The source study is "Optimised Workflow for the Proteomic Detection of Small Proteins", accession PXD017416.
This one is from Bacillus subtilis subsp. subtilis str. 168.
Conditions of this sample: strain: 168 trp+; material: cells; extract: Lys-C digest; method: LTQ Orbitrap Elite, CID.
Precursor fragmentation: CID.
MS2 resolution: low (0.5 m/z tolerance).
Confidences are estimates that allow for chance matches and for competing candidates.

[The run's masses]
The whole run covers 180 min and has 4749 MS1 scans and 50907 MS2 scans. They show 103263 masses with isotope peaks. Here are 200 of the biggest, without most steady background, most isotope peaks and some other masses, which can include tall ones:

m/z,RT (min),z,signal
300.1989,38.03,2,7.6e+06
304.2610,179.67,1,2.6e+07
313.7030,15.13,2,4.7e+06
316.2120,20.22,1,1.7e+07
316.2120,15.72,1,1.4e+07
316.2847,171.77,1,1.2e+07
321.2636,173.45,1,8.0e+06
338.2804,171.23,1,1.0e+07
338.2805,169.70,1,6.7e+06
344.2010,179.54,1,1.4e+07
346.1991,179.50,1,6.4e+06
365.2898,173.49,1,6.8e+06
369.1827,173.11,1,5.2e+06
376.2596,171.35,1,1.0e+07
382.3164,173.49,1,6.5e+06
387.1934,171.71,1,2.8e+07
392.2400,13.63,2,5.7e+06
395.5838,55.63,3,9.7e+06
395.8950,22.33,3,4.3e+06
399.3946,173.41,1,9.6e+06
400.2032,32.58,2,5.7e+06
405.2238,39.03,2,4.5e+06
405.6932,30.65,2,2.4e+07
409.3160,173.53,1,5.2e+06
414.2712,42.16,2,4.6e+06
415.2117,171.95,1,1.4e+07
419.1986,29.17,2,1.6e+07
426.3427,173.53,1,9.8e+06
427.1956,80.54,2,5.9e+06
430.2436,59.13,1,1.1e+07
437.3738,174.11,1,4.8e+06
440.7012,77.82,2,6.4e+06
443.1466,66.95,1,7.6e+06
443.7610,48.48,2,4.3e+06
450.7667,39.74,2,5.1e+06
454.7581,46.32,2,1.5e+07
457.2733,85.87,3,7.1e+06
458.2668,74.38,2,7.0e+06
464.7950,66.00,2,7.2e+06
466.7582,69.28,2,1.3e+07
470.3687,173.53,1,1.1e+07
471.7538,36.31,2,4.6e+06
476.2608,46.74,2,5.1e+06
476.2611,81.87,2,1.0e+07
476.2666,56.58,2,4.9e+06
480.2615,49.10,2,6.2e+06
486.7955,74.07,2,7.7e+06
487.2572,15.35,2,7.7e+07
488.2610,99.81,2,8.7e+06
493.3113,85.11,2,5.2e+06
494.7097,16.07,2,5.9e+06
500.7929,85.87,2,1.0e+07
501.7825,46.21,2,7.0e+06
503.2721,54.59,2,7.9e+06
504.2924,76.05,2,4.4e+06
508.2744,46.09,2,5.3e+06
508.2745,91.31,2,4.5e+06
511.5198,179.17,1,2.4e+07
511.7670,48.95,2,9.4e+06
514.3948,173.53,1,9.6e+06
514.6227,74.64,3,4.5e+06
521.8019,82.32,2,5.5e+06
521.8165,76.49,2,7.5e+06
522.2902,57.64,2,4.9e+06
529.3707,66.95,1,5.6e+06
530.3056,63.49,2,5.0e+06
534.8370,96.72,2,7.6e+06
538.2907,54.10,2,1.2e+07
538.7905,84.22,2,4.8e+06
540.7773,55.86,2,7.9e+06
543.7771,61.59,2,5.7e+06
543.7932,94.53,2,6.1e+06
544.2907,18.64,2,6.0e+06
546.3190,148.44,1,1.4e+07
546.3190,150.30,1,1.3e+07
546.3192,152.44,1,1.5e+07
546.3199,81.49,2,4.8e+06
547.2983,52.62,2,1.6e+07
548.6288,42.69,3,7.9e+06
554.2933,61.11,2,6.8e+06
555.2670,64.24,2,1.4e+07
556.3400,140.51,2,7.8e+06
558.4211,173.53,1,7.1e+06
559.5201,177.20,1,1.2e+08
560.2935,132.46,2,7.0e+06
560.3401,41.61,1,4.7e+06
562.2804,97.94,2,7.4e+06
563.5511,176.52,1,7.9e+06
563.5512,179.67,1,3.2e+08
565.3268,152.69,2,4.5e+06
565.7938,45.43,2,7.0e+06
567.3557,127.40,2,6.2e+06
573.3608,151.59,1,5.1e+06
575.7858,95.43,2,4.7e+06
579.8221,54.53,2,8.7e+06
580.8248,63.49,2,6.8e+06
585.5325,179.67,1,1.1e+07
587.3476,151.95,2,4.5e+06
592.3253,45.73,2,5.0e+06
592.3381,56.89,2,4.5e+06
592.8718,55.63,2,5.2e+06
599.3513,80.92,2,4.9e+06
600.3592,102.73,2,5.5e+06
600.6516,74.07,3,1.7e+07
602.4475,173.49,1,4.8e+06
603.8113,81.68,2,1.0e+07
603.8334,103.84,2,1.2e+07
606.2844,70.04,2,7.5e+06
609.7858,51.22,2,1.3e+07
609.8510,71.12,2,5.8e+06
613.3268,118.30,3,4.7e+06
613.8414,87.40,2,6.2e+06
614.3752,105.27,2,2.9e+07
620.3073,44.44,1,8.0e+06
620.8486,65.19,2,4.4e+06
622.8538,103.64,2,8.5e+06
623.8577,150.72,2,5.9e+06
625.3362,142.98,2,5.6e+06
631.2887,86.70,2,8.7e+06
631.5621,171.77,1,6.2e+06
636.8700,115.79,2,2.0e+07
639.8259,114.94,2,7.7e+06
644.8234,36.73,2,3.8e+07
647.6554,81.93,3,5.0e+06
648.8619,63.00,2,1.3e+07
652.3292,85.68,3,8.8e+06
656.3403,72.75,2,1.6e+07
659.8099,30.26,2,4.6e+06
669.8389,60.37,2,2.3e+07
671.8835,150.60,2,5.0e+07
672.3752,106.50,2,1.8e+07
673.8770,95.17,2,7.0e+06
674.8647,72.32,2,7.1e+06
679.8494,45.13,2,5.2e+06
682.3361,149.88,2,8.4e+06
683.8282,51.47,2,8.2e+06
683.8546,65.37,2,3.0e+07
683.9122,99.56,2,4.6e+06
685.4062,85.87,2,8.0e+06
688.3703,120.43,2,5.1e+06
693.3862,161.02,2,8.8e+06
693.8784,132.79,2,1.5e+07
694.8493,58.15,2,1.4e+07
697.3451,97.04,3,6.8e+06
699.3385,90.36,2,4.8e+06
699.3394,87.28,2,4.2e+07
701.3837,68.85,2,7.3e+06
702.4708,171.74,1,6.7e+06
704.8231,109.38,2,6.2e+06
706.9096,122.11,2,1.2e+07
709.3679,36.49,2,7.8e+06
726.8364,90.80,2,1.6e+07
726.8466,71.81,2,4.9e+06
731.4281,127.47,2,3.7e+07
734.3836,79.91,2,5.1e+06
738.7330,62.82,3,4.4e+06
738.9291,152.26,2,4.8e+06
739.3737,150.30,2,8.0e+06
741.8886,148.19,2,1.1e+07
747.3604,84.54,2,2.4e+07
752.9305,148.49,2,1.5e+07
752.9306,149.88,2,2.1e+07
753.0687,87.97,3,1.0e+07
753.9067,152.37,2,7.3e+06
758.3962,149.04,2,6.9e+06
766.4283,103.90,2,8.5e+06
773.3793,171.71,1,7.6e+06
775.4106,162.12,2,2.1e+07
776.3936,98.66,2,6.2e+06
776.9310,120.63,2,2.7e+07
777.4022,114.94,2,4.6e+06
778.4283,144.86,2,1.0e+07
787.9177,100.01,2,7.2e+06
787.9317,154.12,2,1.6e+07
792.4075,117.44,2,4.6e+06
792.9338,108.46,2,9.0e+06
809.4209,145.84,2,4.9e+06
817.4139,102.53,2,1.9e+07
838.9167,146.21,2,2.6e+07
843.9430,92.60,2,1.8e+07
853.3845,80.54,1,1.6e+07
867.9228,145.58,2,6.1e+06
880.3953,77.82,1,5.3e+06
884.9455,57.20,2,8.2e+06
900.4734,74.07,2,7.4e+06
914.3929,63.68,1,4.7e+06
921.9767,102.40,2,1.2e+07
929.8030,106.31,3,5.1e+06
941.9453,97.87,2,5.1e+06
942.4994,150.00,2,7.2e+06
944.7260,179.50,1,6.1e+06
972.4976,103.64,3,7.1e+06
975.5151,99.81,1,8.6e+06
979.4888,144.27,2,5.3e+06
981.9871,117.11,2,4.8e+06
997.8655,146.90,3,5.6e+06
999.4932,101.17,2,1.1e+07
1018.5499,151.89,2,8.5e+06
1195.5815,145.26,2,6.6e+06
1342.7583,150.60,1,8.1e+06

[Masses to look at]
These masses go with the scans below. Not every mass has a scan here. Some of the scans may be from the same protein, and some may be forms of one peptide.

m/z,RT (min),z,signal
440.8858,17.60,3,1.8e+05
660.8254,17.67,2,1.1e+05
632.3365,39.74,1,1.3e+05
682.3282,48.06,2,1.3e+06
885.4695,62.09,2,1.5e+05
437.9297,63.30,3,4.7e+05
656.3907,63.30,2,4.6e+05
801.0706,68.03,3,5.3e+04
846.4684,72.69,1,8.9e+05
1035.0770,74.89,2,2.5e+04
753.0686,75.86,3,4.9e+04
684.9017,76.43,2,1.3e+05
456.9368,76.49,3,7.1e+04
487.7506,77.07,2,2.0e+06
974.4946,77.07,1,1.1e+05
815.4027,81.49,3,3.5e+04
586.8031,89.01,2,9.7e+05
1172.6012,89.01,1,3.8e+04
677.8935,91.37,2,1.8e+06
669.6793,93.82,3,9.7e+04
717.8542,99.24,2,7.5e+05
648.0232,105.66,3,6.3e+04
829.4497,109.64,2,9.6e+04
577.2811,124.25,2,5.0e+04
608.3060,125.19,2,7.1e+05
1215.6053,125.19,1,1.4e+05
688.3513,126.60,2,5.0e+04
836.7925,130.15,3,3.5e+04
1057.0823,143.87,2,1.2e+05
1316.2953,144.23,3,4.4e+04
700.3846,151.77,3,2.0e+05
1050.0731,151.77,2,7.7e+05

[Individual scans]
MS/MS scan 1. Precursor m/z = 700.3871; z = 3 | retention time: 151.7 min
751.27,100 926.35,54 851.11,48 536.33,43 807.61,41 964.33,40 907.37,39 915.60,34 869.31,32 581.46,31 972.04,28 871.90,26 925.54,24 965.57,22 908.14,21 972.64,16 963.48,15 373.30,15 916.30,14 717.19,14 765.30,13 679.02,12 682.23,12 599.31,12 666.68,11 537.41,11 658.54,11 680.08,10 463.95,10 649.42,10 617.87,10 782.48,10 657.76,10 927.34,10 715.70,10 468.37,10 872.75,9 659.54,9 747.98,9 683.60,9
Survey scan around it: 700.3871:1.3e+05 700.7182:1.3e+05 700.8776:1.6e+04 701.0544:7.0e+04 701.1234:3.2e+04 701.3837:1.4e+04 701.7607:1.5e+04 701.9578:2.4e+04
Assigned peaks: 373.30 = y3 +PEK, 536.33 = y4 +Y, 649.42 = y5 +L, 751.27 = y14^2, 851.11 = y16^2 +SL, 915.60 = y17^2 +E, 972.04 = y18^2 +I, 599.31 = b5, 782.48 = b15^2, 468.37 = b4-H2O, 717.19 = b14-H2O^2, 807.61 = y7 or y15^2, 537.41 = y4 M+1
Possible sequences:
- [+43.0058]-IIESLPQLGGQLSALYPEK | strong
Protein: Ferredoxin--NADP reductase 2 (yumC, O05268)

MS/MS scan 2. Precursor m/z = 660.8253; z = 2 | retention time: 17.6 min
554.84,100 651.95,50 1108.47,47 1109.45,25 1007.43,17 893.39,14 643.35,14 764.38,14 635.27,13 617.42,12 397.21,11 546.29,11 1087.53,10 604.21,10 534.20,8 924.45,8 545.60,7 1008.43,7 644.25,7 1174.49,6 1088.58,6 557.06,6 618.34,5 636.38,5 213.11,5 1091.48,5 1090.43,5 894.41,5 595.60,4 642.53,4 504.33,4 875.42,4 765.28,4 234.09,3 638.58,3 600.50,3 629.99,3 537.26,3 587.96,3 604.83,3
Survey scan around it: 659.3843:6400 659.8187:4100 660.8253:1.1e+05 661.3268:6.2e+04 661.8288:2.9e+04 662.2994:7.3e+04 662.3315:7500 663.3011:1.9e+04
Assigned peaks: 234.09 = y2 +SK, 397.21 = y3 +Y, 534.20 = y4 +H, 635.27 = y5 +T, 764.38 = y6 +E, 893.39 = y7 +E, 1007.43 = y8 +N, 504.33 = y8^2, 1108.47 = y9 +T, 554.84 = y9^2, 604.21 = y10^2 +V, 213.11 = b2 +LV, 924.45 = b8, 1087.53 = b9 +Y, 1174.49 = b10 +S, 875.42 = y7-H2O, 1090.43 = y9-H2O, 1091.48 = y9-NH3, 651.95 = prec-H2O^2, 636.38 = y5 M+1, 765.28 = y6 M+1, 894.41 = y7 M+1, 1008.43 = y8 M+1, 1088.58 = b9 M+1, 1109.45 = y9 M+1
Possible sequences:
- LVTNEETHYSK | very strong
Protein: Ferredoxin--NADP reductase 2 (yumC, O05268)

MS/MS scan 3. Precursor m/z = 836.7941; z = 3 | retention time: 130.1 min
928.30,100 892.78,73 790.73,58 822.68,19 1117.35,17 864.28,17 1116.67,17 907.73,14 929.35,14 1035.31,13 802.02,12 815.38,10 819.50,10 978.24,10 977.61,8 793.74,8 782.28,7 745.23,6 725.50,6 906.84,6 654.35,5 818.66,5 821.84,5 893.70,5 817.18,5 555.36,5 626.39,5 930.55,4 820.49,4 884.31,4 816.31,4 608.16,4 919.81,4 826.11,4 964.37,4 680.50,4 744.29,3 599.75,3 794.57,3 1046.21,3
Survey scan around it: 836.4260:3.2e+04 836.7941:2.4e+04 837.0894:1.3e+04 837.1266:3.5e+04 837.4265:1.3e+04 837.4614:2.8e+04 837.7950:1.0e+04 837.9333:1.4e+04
Assigned peaks: 790.73 = y13^2, 864.28 = y14^2 +F, 892.78 = y15^2 +G, 928.30 = y16^2 +A, 977.61 = y17^2 +V, 1035.31 = y18^2 +D, 555.36 = b4, 654.35 = b5 +V, 782.28 = b7 +AG
Possible sequences:
- YIYDVAGFPK[+43.0058]IRAQELINNLK | very weak
Protein: Ferredoxin--NADP reductase 2 (yumC, O05268), if the peptide is right

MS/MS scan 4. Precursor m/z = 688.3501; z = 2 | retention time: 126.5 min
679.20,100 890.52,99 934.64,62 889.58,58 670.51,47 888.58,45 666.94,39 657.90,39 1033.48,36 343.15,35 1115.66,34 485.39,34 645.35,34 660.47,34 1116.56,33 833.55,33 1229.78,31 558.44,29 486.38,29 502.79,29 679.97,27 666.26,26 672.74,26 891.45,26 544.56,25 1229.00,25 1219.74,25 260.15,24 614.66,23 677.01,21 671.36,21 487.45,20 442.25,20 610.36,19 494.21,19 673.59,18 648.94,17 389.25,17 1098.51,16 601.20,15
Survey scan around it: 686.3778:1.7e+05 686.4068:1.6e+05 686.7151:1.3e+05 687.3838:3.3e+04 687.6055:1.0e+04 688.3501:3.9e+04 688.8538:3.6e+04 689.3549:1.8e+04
Assigned peaks: 260.15 = y2 +IK, 389.25 = y3 +E, 833.55 = y7, 934.64 = y8 +T, 1033.48 = y9 +V, 1219.74 = y11 +GE, 610.36 = y11^2, 343.15 = b3 +[+43.0058]-IGE, 442.25 = b4 +V, 1229.78 = b11, 1098.51 = b10-H2O, 679.20 = prec-H2O^2
Possible sequences:
- [+43.0058]-IGEVTDDLTEIK | strong
Protein: Putative efflux system component YknX (yknX, O31710)

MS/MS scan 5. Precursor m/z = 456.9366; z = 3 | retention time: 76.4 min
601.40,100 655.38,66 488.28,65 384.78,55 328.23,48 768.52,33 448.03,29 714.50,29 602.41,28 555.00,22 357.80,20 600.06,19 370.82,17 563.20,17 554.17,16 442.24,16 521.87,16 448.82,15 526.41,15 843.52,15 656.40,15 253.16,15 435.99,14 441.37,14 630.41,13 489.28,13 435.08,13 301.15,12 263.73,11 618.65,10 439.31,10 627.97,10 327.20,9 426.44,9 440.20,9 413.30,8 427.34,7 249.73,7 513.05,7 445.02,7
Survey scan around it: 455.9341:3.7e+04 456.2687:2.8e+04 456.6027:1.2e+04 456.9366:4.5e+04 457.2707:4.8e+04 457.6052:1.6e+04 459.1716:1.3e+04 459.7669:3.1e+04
Assigned peaks: 488.28 = y4, 601.40 = y5 +I, 301.15 = y5^2, 714.50 = y6 +L, 357.80 = y6^2, 843.52 = y7 +E, 521.87 = y9^2 +AQ, 600.06 = y10^2 +R, 327.20 = b2 +[+57.0215]-IR, 526.41 = b4 +AQ, 263.73 = b4^2, 655.38 = b5 +E, 328.23 = b5^2, 768.52 = b6 +L, 384.78 = b6^2, 441.37 = b7^2 +I, 513.05 = y9-H2O^2, 489.28 = y4 M+1, 602.41 = y5 M+1, 656.40 = b5 M+1
Possible sequences:
- [+57.0215]-IRAQELINNLK | weak
Protein: Ferredoxin--NADP reductase 2 (yumC, O05268), if the peptide is right

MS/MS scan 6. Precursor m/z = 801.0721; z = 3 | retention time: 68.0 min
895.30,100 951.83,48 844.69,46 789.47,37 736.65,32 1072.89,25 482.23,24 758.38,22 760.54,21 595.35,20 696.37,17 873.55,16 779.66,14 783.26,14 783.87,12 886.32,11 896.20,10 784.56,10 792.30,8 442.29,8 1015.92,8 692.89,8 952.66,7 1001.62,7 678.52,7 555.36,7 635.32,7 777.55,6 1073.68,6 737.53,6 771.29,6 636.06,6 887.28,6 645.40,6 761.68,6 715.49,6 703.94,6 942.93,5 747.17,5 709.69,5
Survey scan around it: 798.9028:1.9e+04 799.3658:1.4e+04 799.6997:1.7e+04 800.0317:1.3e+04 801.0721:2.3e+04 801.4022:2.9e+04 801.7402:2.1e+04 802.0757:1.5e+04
Assigned peaks: 645.40 = y5, 760.54 = y6 +D, 873.55 = y7 +I, 1001.62 = y8 +Q, 736.65 = y12^2, 844.69 = y14^2 +SE, 895.30 = y15^2 +T, 951.83 = y16^2 +L, 1015.92 = y17^2 +Q, 1072.89 = y18^2 +N, 758.38 = y19^3 +Q, 482.23 = b4-H2O, 595.35 = b5-H2O, 696.37 = b6-H2O, 784.56 = b7-NH3, 761.68 = y6 M+1
Possible sequences:
- EQNQLTSESNRLQIDQIQEK | very strong
Protein: Putative efflux system component YknX (yknX, O31710)

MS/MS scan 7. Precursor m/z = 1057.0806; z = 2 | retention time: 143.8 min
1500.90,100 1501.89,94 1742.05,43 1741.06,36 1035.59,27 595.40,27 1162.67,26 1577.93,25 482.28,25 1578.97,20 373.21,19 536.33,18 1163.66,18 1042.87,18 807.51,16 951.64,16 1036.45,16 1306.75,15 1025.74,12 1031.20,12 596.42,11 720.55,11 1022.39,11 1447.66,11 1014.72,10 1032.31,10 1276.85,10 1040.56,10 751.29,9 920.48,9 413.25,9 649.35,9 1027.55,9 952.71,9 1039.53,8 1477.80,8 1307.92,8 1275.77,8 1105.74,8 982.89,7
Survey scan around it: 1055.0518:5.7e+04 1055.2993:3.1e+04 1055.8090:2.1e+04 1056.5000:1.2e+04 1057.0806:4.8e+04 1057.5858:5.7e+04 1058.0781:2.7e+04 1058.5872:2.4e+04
Relative to scan 1, this peptide measures about 14.01 Da heavier. Shared peaks include scan 1's y3, y4, y5 and y14^2.
Assigned peaks: 373.21 = y3 +PEK, 536.33 = y4 +Y, 649.35 = y5 +L, 720.55 = y6 +A, 807.51 = y7 +S, 920.48 = y8 +L, 1105.74 = y10 +GQ, 1162.67 = y11 +G, 1275.77 = y12 +L, 1500.90 = y14 +PQ, 751.29 = y14^2, 413.25 = b3 +[+57.0215]-IIE, 951.64 = b8, 1306.75 = b12, 1577.93 = b15 +SAL, 1741.06 = b16 +Y, 482.28 = b4-H2O, 595.40 = b5-H2O, 596.42 = b5-H2O M+1, 952.71 = b8 M+1, 1163.66 = y11 M+1, 1307.92 = b12 M+1, 1501.89 = y14 M+1, 1578.97 = b15 M+1, 1742.05 = b16 M+1
Possible sequences:
- [+57.0215]-IIESLPQLGGQLSALYPEK | moderate
Protein: Ferredoxin--NADP reductase 2 (yumC, O05268), if the peptide is right

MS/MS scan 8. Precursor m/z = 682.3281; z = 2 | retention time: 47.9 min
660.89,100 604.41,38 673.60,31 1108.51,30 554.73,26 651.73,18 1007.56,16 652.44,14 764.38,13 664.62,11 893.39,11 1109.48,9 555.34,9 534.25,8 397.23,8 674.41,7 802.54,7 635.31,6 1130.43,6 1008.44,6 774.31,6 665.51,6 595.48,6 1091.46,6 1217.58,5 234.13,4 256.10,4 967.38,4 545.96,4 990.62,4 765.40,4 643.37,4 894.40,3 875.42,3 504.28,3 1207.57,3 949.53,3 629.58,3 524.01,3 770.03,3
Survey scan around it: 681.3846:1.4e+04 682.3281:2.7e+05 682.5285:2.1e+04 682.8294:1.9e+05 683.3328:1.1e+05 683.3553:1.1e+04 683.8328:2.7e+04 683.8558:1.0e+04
Compared with scan 2, this peptide measures about 43.01 Da heavier. The peaks in common include scan 2's y5, y6, y7, y8, y8^2, y9, y9^2 and y10^2. Moved by the same mass: that scan's b2 to 256.10, b8 to 967.38, b9 to 1130.43, b10 to 1217.58.
Assigned peaks: 234.13 = y2 +SK, 397.23 = y3 +Y, 534.25 = y4 +H, 635.31 = y5 +T, 764.38 = y6 +E, 893.39 = y7 +E, 1007.56 = y8 +N, 504.28 = y8^2, 1108.51 = y9 +T, 554.73 = y9^2, 1207.57 = y10 +V, 604.41 = y10^2, 256.10 = b2 +[+43.0058]-LV, 967.38 = b8, 1130.43 = b9 +Y, 1217.58 = b10 +S, 875.42 = y7-H2O, 1091.46 = y9-NH3, 949.53 = b8-H2O, 673.60 = prec-H2O^2, 765.40 = y6 M+1, 894.40 = y7 M+1, 1008.44 = y8 M+1, 1109.48 = y9 M+1
Possible sequences:
- [+43.0058]-LVTNEETHYSK | strong
Protein: Ferredoxin--NADP reductase 2 (yumC, O05268)

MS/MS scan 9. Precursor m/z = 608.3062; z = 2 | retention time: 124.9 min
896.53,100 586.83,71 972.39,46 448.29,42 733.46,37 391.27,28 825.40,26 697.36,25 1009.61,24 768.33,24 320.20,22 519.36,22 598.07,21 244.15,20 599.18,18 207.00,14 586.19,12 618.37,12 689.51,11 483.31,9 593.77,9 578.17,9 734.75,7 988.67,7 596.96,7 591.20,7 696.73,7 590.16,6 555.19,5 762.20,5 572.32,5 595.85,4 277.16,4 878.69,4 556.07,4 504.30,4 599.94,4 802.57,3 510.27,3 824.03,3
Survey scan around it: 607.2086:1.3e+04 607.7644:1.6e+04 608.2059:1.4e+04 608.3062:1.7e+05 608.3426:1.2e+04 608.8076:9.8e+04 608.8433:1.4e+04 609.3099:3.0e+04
Assigned peaks: 244.15 = y2 +PK, 391.27 = y3 +F, 448.29 = y4 +G, 519.36 = y5 +A, 618.37 = y6 +V, 733.46 = y7 +D, 896.53 = y8 +Y, 1009.61 = y9 +I, 207.00 = b1 +[+43.0058]-Y, 320.20 = b2 +I, 483.31 = b3 +Y, 697.36 = b5 +DV, 768.33 = b6 +A, 825.40 = b7 +G, 972.39 = b8 +F
Possible sequences:
- [+43.0058]-YIYDVAGFPK | strong
Protein: Ferredoxin--NADP reductase 2 (yumC, O05268)

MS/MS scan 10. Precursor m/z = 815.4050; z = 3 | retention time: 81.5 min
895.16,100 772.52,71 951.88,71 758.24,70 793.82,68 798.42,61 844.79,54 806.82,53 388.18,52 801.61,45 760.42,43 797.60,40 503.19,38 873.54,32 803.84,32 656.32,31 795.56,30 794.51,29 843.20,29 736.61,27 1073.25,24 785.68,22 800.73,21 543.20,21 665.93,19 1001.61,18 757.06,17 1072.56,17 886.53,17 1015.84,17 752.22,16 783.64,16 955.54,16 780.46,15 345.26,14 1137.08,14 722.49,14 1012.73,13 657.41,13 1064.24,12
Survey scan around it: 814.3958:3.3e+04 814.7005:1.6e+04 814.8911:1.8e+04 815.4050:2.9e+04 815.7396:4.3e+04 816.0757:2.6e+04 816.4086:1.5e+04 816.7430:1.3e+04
Against scan 6, this peptide measures about 43.00 Da heavier. Shared peaks include that scan's y8, y12^2, y14^2, y15^2, y16^2, y17^2, y18^2 and y19^3.
Assigned peaks: 760.42 = y6, 873.54 = y7 +I, 1001.61 = y8 +Q, 736.61 = y12^2, 844.79 = y14^2 +SE, 895.16 = y15^2 +T, 951.88 = y16^2 +L, 1015.84 = y17^2 +Q, 1072.56 = y18^2 +N, 1137.08 = y19^2 +Q, 758.24 = y19^3, 543.20 = b4, 656.32 = b5 +L, 665.93 = b11^2, 722.49 = b12^2 +L, 843.20 = b14^2 +QI, 955.54 = b16-H2O^2 or b8-H2O, 657.41 = b5 M+1
Possible sequences:
- [+43.0058]-EQNQLTSESNRLQIDQIQEK | strong
Protein: Putative efflux system component YknX (yknX, O31710)

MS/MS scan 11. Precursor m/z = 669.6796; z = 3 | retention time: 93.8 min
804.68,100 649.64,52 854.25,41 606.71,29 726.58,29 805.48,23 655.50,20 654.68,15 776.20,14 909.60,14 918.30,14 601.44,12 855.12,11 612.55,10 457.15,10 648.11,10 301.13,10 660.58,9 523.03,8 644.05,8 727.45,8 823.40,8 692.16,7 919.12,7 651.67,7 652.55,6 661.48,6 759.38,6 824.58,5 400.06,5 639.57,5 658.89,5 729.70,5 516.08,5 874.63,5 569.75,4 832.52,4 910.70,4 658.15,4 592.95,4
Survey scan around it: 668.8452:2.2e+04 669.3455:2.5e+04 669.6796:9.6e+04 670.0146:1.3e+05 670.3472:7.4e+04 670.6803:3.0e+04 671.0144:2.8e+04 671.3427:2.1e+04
Assigned peaks: 823.40 = y7, 601.44 = y11^2, 726.58 = y13^2 +IH, 776.20 = y14^2 +V, 804.68 = y15^2 +G, 854.25 = y16^2 +V, 918.30 = y17^2 +Q, 612.55 = y17^3, 301.13 = b2 +[+43.0058]-EQ, 400.06 = b3 +V, 457.15 = b4 +G
Possible sequences:
- [+43.0058]-EQVGVIHGIAHC[+57.0215]IAFANK | strong
Protein: Enoyl-[acyl-carrier-protein] reductase [NADH] FabI (fabI, P54616)

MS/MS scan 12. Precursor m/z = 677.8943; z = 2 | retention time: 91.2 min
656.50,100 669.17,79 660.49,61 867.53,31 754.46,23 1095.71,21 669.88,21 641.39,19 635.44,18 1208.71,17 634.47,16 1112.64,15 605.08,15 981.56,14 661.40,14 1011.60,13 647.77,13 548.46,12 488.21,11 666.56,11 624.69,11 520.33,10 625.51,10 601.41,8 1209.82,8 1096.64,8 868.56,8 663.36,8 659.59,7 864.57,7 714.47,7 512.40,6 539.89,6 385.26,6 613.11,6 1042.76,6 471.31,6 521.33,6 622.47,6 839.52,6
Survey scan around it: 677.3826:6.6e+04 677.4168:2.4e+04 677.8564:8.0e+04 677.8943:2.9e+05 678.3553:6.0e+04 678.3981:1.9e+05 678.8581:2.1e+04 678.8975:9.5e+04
Assigned peaks: 488.21 = y4, 601.41 = y5 +I, 714.47 = y6 +L, 1042.76 = y9 +AQE, 512.40 = b4, 641.39 = b5 +E, 754.46 = b6 +L, 867.53 = b7 +I, 981.56 = b8 +N, 1095.71 = b9 +N, 548.46 = b9^2, 1208.71 = b10 +L, 605.08 = b10^2, 471.31 = y4-NH3, 839.52 = a7, 669.17 = prec-H2O^2, 868.56 = b7 M+1, 1096.64 = b9 M+1, 1209.82 = b10 M+1
Possible sequences:
- [+43.0058]-IRAQELINNLK | moderate
Protein: Ferredoxin--NADP reductase 2 (yumC, O05268), if the peptide is right

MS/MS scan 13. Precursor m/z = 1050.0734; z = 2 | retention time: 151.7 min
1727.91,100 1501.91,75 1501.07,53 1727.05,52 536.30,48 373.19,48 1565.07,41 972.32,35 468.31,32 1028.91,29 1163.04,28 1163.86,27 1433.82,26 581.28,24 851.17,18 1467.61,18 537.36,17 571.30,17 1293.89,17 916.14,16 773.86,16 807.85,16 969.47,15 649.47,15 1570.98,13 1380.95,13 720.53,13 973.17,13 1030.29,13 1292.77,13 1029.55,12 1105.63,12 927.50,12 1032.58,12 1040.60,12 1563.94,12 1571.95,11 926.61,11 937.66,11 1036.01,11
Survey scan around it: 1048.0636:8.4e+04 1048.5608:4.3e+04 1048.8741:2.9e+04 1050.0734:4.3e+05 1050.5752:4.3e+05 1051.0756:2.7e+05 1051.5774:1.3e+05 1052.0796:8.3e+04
Same neutral mass as scan 1, in a different charge state and at about the same time. The peaks in common include that scan's y3, y4, y5, y16^2 and y18^2.
Assigned peaks: 373.19 = y3 +PEK, 536.30 = y4 +Y, 649.47 = y5 +L, 720.53 = y6 +A, 1105.63 = y10, 1501.07 = y14, 851.17 = y16^2 +SL, 972.32 = y18^2 +IE, 937.66 = b8, 1292.77 = b12, 1563.94 = b15 +SAL, 1727.05 = b16 +Y, 468.31 = b4-H2O, 581.28 = b5-H2O, 1433.82 = b14-NH3, 571.30 = a5, 807.85 = y15^2 or y7, 537.36 = y4 M+1
Possible sequences:
- [+43.0058]-IIESLPQLGGQLSALYPEK | strong
Protein: Ferredoxin--NADP reductase 2 (yumC, O05268)

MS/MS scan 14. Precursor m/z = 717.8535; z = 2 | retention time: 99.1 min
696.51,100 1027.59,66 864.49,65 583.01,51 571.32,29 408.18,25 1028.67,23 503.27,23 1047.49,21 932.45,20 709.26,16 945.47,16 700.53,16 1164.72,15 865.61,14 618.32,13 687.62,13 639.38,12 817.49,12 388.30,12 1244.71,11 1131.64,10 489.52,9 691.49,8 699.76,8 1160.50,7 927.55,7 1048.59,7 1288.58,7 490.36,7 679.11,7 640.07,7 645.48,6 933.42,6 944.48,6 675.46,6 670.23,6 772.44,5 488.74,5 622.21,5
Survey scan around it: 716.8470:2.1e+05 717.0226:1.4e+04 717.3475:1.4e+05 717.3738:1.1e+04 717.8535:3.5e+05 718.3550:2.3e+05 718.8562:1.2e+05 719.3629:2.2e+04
Assigned peaks: 388.30 = y3 +LQK, 503.27 = y4 +D, 618.32 = y5 +D, 864.49 = y7 +FV, 1027.59 = y8 +Y, 1164.72 = y9 +H, 583.01 = y9^2, 639.38 = y10^2 +L, 408.18 = b3 +[+43.0058]-NLH, 571.32 = b4 +Y, 817.49 = b6 +FV, 932.45 = b7 +D, 1047.49 = b8 +D, 1160.50 = b9 +L, 1288.58 = b10 +Q, 865.61 = y7 M+1, 933.42 = b7 M+1, 1028.67 = y8 M+1, 1048.59 = b8 M+1
Possible sequences:
- [+43.0058]-NLHYFVDDLQK | strong
Protein: Ferredoxin--NADP reductase 2 (yumC, O05268)

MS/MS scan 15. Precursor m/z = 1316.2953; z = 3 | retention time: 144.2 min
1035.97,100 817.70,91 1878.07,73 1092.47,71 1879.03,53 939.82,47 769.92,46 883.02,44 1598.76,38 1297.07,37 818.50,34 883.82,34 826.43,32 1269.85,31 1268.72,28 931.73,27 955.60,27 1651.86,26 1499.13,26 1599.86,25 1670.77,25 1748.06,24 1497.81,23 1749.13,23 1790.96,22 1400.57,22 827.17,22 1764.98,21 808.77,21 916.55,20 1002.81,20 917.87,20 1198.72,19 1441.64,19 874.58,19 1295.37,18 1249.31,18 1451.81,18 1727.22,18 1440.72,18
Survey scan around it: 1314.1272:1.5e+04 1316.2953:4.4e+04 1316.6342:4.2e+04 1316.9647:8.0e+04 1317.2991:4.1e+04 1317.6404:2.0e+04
Assigned peaks: none
Possible sequences: no peptide assigned

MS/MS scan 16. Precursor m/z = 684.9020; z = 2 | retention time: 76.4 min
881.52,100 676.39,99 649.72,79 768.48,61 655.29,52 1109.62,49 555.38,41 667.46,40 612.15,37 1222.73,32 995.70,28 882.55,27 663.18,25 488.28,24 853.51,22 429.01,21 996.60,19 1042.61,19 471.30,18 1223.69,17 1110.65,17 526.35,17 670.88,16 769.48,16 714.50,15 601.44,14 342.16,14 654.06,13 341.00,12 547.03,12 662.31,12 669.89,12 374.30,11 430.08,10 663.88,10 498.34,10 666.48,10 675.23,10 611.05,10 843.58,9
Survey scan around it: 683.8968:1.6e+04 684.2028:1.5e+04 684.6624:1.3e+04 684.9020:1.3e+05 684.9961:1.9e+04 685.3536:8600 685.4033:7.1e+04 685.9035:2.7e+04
Assigned peaks: 374.30 = y3 +NLK, 488.28 = y4 +N, 601.44 = y5 +I, 714.50 = y6 +L, 843.58 = y7 +E, 1042.61 = y9 +AQ, 526.35 = b4, 655.29 = b5 +E, 768.48 = b6 +L, 881.52 = b7 +I, 995.70 = b8 +N, 1109.62 = b9 +N, 555.38 = b9^2, 1222.73 = b10 +L, 612.15 = b10^2, 471.30 = y4-NH3, 498.34 = a4, 853.51 = a7, 676.39 = prec-H2O^2, 769.48 = b6 M+1, 882.55 = b7 M+1, 996.60 = b8 M+1, 1110.65 = b9 M+1, 1223.69 = b10 M+1
Possible sequences:
- [+57.0215]-IRAQELINNLK | moderate
Protein: Ferredoxin--NADP reductase 2 (yumC, O05268), if the peptide is right

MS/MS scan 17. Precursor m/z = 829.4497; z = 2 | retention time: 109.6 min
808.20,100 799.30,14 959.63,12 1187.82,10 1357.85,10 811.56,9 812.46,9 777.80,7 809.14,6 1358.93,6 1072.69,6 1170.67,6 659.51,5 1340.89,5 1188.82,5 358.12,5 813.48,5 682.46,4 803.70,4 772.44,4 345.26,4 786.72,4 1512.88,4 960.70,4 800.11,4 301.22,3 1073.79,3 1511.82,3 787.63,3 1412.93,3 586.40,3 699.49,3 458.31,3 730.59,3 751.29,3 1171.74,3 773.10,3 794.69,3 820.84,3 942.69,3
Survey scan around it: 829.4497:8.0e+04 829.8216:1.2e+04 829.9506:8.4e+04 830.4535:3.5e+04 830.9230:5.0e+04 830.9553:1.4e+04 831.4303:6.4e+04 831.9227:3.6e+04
Assigned peaks: 345.26 = y3 +VVK, 458.31 = y4 +I, 659.51 = y6 +NS, 959.63 = y8 +EK[+43.0058], 1072.69 = y9 +I, 1187.82 = y10 +D, 1357.85 = y12 +GL, 772.44 = y13^2 +W, 301.22 = b2 +NW, 358.12 = b3 +G, 586.40 = b5 +LD, 699.49 = b6 +I, 1412.93 = b12, 1511.82 = b13 +V, 942.69 = y8-NH3, 1170.67 = y10-NH3, 1340.89 = y12-NH3, 682.46 = b6-NH3, 811.56 = b7-NH3, 960.70 = y8 M+1, 1073.79 = y9 M+1, 1171.74 = y10-NH3 M+1, 1188.82 = y10 M+1, 1358.93 = y12 M+1, 1512.88 = b13 M+1
Possible sequences:
- NWGLDIEK[+43.0058]NSIVVK | strong
Protein: Ferredoxin--NADP reductase 2 (yumC, O05268)

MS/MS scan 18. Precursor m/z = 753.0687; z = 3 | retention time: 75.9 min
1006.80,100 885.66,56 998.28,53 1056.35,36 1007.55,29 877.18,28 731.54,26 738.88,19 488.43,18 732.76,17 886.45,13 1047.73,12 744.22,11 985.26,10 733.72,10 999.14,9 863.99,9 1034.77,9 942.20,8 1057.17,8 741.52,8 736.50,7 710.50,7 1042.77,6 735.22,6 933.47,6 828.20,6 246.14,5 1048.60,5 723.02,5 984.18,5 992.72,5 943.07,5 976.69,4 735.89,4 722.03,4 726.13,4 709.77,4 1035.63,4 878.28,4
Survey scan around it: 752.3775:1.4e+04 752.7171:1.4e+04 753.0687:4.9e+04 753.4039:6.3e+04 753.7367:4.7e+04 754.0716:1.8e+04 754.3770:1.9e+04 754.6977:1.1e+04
Assigned peaks: 246.14 = y2 +VK, 488.43 = y4 +LE, 735.22 = b12^2, 828.20 = b14^2 +VS, 885.66 = b15^2 +D, 942.20 = b16^2 +L, 1006.80 = b17^2 +E, 1056.35 = b18^2 +V, 984.18 = y17-H2O^2, 1034.77 = y18-H2O^2
Possible sequences:
- [+43.0058]-QTELQRQSLANRVSDLEVK | very weak
Protein: Putative efflux system component YknX (yknX, O31710), if the peptide is right

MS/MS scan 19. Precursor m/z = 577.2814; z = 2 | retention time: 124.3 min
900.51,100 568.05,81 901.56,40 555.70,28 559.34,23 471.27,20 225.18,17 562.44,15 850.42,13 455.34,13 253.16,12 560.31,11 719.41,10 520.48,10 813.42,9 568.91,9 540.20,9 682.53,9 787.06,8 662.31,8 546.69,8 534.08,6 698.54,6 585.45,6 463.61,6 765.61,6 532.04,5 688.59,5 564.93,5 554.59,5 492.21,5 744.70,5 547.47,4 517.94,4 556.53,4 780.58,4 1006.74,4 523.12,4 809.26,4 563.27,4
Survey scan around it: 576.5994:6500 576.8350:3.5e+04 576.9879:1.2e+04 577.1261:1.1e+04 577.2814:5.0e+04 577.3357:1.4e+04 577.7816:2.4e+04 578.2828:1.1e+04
Assigned peaks: 492.21 = y4, 719.41 = y6 +NI, 850.42 = y7 +M, 662.31 = b5, 568.05 = prec-H2O^2
Possible sequences:
- [+43.0058]-FIMNIETDK | very weak
Protein: Putative efflux system component YknX (yknX, O31710), if the peptide is right

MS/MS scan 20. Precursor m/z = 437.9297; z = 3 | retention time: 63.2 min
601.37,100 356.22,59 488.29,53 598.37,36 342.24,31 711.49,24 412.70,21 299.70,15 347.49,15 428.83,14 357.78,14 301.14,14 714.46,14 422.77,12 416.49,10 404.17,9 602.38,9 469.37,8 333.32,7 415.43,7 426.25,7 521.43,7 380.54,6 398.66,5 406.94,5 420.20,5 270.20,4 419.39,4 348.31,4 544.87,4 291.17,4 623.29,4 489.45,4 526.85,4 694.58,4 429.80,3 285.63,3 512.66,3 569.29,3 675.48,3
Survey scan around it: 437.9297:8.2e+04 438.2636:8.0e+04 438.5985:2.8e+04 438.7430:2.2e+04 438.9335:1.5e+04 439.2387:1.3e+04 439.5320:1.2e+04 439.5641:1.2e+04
Assigned peaks: 488.29 = y4, 601.37 = y5 +I, 301.14 = y5^2, 714.46 = y6 +L, 357.78 = y6^2, 270.20 = b2 +IR, 469.37 = b4 +AQ, 598.37 = b5 +E, 299.70 = b5^2, 711.49 = b6 +L, 412.70 = b7^2 +I, 526.85 = b9^2 +NN, 356.22 = b6^2 or y3-H2O, 489.45 = y4 M+1, 602.38 = y5 M+1
Possible sequences:
- IRAQELINNLK | very strong
Protein: Ferredoxin--NADP reductase 2 (yumC, O05268)

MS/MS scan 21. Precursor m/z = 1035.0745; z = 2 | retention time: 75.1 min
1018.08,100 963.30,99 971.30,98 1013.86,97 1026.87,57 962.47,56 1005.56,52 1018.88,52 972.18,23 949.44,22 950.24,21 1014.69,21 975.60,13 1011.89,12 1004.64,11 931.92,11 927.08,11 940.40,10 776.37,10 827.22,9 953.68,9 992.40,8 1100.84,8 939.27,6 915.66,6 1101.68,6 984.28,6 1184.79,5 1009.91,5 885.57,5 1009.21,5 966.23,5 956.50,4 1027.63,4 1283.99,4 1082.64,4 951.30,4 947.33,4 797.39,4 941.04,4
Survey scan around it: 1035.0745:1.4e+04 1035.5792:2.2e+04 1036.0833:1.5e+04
Assigned peaks: 885.57 = y8, 1013.86 = y10 +AG, 1100.84 = y11 +S, 949.44 = y18^2, 1184.79 = b11, 1082.64 = y11-H2O, 1026.87 = prec-NH3^2, 1014.69 = y10 M+1, 1101.68 = y11 M+1
Possible sequences:
- [+43.0058]-ENIRVNSISAGPIRTLSAK | very weak
Protein: Enoyl-[acyl-carrier-protein] reductase [NADH] FabI (fabI, P54616), if the peptide is right

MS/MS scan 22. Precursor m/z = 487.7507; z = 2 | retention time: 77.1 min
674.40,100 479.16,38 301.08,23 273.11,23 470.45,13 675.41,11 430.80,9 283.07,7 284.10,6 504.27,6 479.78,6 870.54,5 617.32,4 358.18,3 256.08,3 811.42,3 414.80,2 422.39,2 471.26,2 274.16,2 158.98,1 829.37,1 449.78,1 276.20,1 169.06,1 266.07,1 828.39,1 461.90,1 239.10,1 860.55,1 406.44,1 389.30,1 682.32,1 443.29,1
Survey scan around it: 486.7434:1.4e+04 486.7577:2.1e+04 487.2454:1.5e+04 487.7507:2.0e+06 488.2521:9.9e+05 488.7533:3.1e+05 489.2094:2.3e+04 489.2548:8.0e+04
Relative to scan 17, this peptide measures about 683.40 Da lighter. The peaks in common include scan 17's b2 and b3. Moved by the same mass: that scan's b13 to 828.39 (b7 here), y8 to 276.20 (y2 here), y9 to 389.30 (y3 here), y10 to 504.27 (y4 here), y12 to 674.40 (y6 here).
Assigned peaks: 276.20 = y2 +EK, 389.30 = y3 +I, 504.27 = y4 +D, 617.32 = y5 +L, 674.40 = y6 +G, 430.80 = y7^2 +W, 301.08 = b2 +NW, 358.18 = b3 +G, 828.39 = b7, 283.07 = b2-H2O, 811.42 = b7-NH3, 273.11 = a2, 479.16 = prec-H2O^2, 675.41 = y6 M+1
Possible sequences:
- NWGLDIEK | very strong
Protein: Ferredoxin--NADP reductase 2 (yumC, O05268)

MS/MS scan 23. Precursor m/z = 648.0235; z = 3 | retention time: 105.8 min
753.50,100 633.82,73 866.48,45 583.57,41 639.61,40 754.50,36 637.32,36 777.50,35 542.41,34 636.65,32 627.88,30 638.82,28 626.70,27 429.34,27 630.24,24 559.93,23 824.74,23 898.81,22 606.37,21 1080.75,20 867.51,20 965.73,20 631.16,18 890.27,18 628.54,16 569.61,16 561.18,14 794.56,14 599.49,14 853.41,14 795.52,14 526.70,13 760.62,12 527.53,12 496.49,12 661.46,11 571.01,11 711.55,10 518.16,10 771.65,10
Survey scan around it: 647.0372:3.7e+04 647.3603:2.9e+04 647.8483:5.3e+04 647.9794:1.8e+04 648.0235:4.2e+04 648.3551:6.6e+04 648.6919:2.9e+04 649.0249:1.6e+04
Assigned peaks: 606.37 = y5, 777.50 = y6 +K[+43.0058], 559.93 = y9^2 +NNL, 711.55 = b6, 824.74 = b7 +I, 583.57 = b10^2 +NNL, 898.81 = b15^2
Possible sequences:
- IRAQELINNLK[+43.0058]EQMAK | weak
Protein: Ferredoxin--NADP reductase 2 (yumC, O05268), if the peptide is right

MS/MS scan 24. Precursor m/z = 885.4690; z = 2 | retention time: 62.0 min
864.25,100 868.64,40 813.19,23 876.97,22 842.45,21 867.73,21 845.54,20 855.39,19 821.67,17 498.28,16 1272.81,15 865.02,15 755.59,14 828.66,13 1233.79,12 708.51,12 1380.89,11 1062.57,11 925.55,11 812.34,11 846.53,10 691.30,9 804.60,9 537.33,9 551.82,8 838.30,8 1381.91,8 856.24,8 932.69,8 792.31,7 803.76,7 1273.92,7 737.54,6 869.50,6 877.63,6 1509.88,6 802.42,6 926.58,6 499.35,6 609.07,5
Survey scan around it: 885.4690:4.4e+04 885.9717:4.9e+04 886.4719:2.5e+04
Assigned peaks: 537.33 = y4, 737.54 = y6 +SL, 925.55 = y8 +ST, 1062.57 = y9 +H, 1272.81 = y11 +PL, 828.66 = y14^2 +RVQ, 498.28 = b4, 708.51 = b6 +PL, 845.54 = b7 +H, 932.69 = b8 +S, 1233.79 = b11 +TSL, 1380.89 = b12 +F, 1509.88 = b13 +E, 755.59 = b13^2, 499.35 = b4 M+1, 846.53 = b7 M+1, 926.58 = y8 M+1, 1273.92 = y11 M+1, 1381.91 = b12 M+1
Possible sequences:
- [+43.0058]-ARVQPLHSTSLFENK | moderate
Protein: Ferredoxin--NADP reductase 2 (yumC, O05268), if the peptide is right

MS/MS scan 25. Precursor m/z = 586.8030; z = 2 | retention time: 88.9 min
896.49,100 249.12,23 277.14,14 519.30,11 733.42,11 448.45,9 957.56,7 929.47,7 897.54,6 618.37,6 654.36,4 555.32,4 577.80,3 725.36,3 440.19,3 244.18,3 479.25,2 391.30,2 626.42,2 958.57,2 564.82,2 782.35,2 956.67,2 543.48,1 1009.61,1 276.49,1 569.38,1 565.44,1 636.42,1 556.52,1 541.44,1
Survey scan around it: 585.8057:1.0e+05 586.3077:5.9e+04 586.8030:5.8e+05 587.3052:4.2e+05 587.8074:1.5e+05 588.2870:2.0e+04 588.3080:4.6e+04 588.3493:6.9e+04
Relative to scan 9, the neutral mass is about 43.01 Da lighter. Shared peaks include that scan's y2, y3, y4, y5, y6, y7 and y8. Shifted by that mass: that scan's b2 to 277.14, b3 to 440.19, b5 to 654.36, b6 to 725.36, b7 to 782.35.
Assigned peaks: 244.18 = y2 +PK, 391.30 = y3 +F, 448.45 = y4 +G, 519.30 = y5 +A, 618.37 = y6 +V, 733.42 = y7 +D, 896.49 = y8 +Y, 277.14 = b2 +YI, 440.19 = b3 +Y, 555.32 = b4 +D, 654.36 = b5 +V, 725.36 = b6 +A, 782.35 = b7 +G, 929.47 = b8 +F, 249.12 = a2, 577.80 = prec-H2O^2, 897.54 = y8 M+1
Possible sequences:
- YIYDVAGFPK | very strong
Protein: Ferredoxin--NADP reductase 2 (yumC, O05268)

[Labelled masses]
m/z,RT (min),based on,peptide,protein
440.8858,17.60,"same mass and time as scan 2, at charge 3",LVTNEETHYSK,yumC
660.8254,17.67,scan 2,LVTNEETHYSK,yumC
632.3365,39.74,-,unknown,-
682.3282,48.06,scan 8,[+43.0058]-LVTNEETHYSK,yumC
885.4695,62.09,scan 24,[+43.0058]-ARVQPLHSTSLFENK (uncertain),"yumC, if the peptide is right"
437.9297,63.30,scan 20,IRAQELINNLK,yumC
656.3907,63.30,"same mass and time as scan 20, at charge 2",IRAQELINNLK,yumC
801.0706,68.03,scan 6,EQNQLTSESNRLQIDQIQEK,yknX
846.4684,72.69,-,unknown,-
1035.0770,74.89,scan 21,[+43.0058]-ENIRVNSISAGPIRTLSAK (only a guess),"fabI, if the peptide is right"
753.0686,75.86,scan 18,[+43.0058]-QTELQRQSLANRVSDLEVK (only a guess),"yknX, if the peptide is right"
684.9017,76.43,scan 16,[+57.0215]-IRAQELINNLK (uncertain),"yumC, if the peptide is right"
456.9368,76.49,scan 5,[+57.0215]-IRAQELINNLK (uncertain),"yumC, if the peptide is right"
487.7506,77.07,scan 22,NWGLDIEK,yumC
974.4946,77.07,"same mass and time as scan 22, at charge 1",NWGLDIEK,yumC
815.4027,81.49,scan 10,[+43.0058]-EQNQLTSESNRLQIDQIQEK,yknX
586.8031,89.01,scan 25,YIYDVAGFPK,yumC
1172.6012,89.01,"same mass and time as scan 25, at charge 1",YIYDVAGFPK,yumC
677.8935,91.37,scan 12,[+43.0058]-IRAQELINNLK (uncertain),"yumC, if the peptide is right"
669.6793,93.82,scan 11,[+43.0058]-EQVGVIHGIAHC[+57.0215]IAFANK,fabI
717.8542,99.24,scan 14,[+43.0058]-NLHYFVDDLQK,yumC
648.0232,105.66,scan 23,IRAQELINNLK[+43.0058]EQMAK (only a guess),"yumC, if the peptide is right"
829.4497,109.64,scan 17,NWGLDIEK[+43.0058]NSIVVK,yumC
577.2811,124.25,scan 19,[+43.0058]-FIMNIETDK (only a guess),"yknX, if the peptide is right"
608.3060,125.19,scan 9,[+43.0058]-YIYDVAGFPK,yumC
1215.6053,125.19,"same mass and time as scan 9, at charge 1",[+43.0058]-YIYDVAGFPK,yumC
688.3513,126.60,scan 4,[+43.0058]-IGEVTDDLTEIK,yknX
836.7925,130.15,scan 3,YIYDVAGFPK[+43.0058]IRAQELINNLK (only a guess),"yumC, if the peptide is right"
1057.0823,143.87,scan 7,[+57.0215]-IIESLPQLGGQLSALYPEK (uncertain),"yumC, if the peptide is right"
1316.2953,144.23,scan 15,unknown,-
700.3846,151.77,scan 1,[+43.0058]-IIESLPQLGGQLSALYPEK,yumC
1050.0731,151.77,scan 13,[+43.0058]-IIESLPQLGGQLSALYPEK,yumC

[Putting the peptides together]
- Scans 1, 2, 8, 9, 13, 14, 17, 20, 22 and 25: 7 peptides of Ferredoxin--NADP reductase 2 (yumC, O05268). These scans cover residues 35-74, 103-113, 141-151 and 257-270 of its 332 residues. Scans 3, 5, 7, 12, 16, 23 and 24 may belong here too.
- Scans 4, 6 and 10: 2 peptides of Putative efflux system component YknX (yknX, O31710). These scans cover residues 104-123 and 341-352 of its 377 residues. Scans 18 and 19 may belong here too.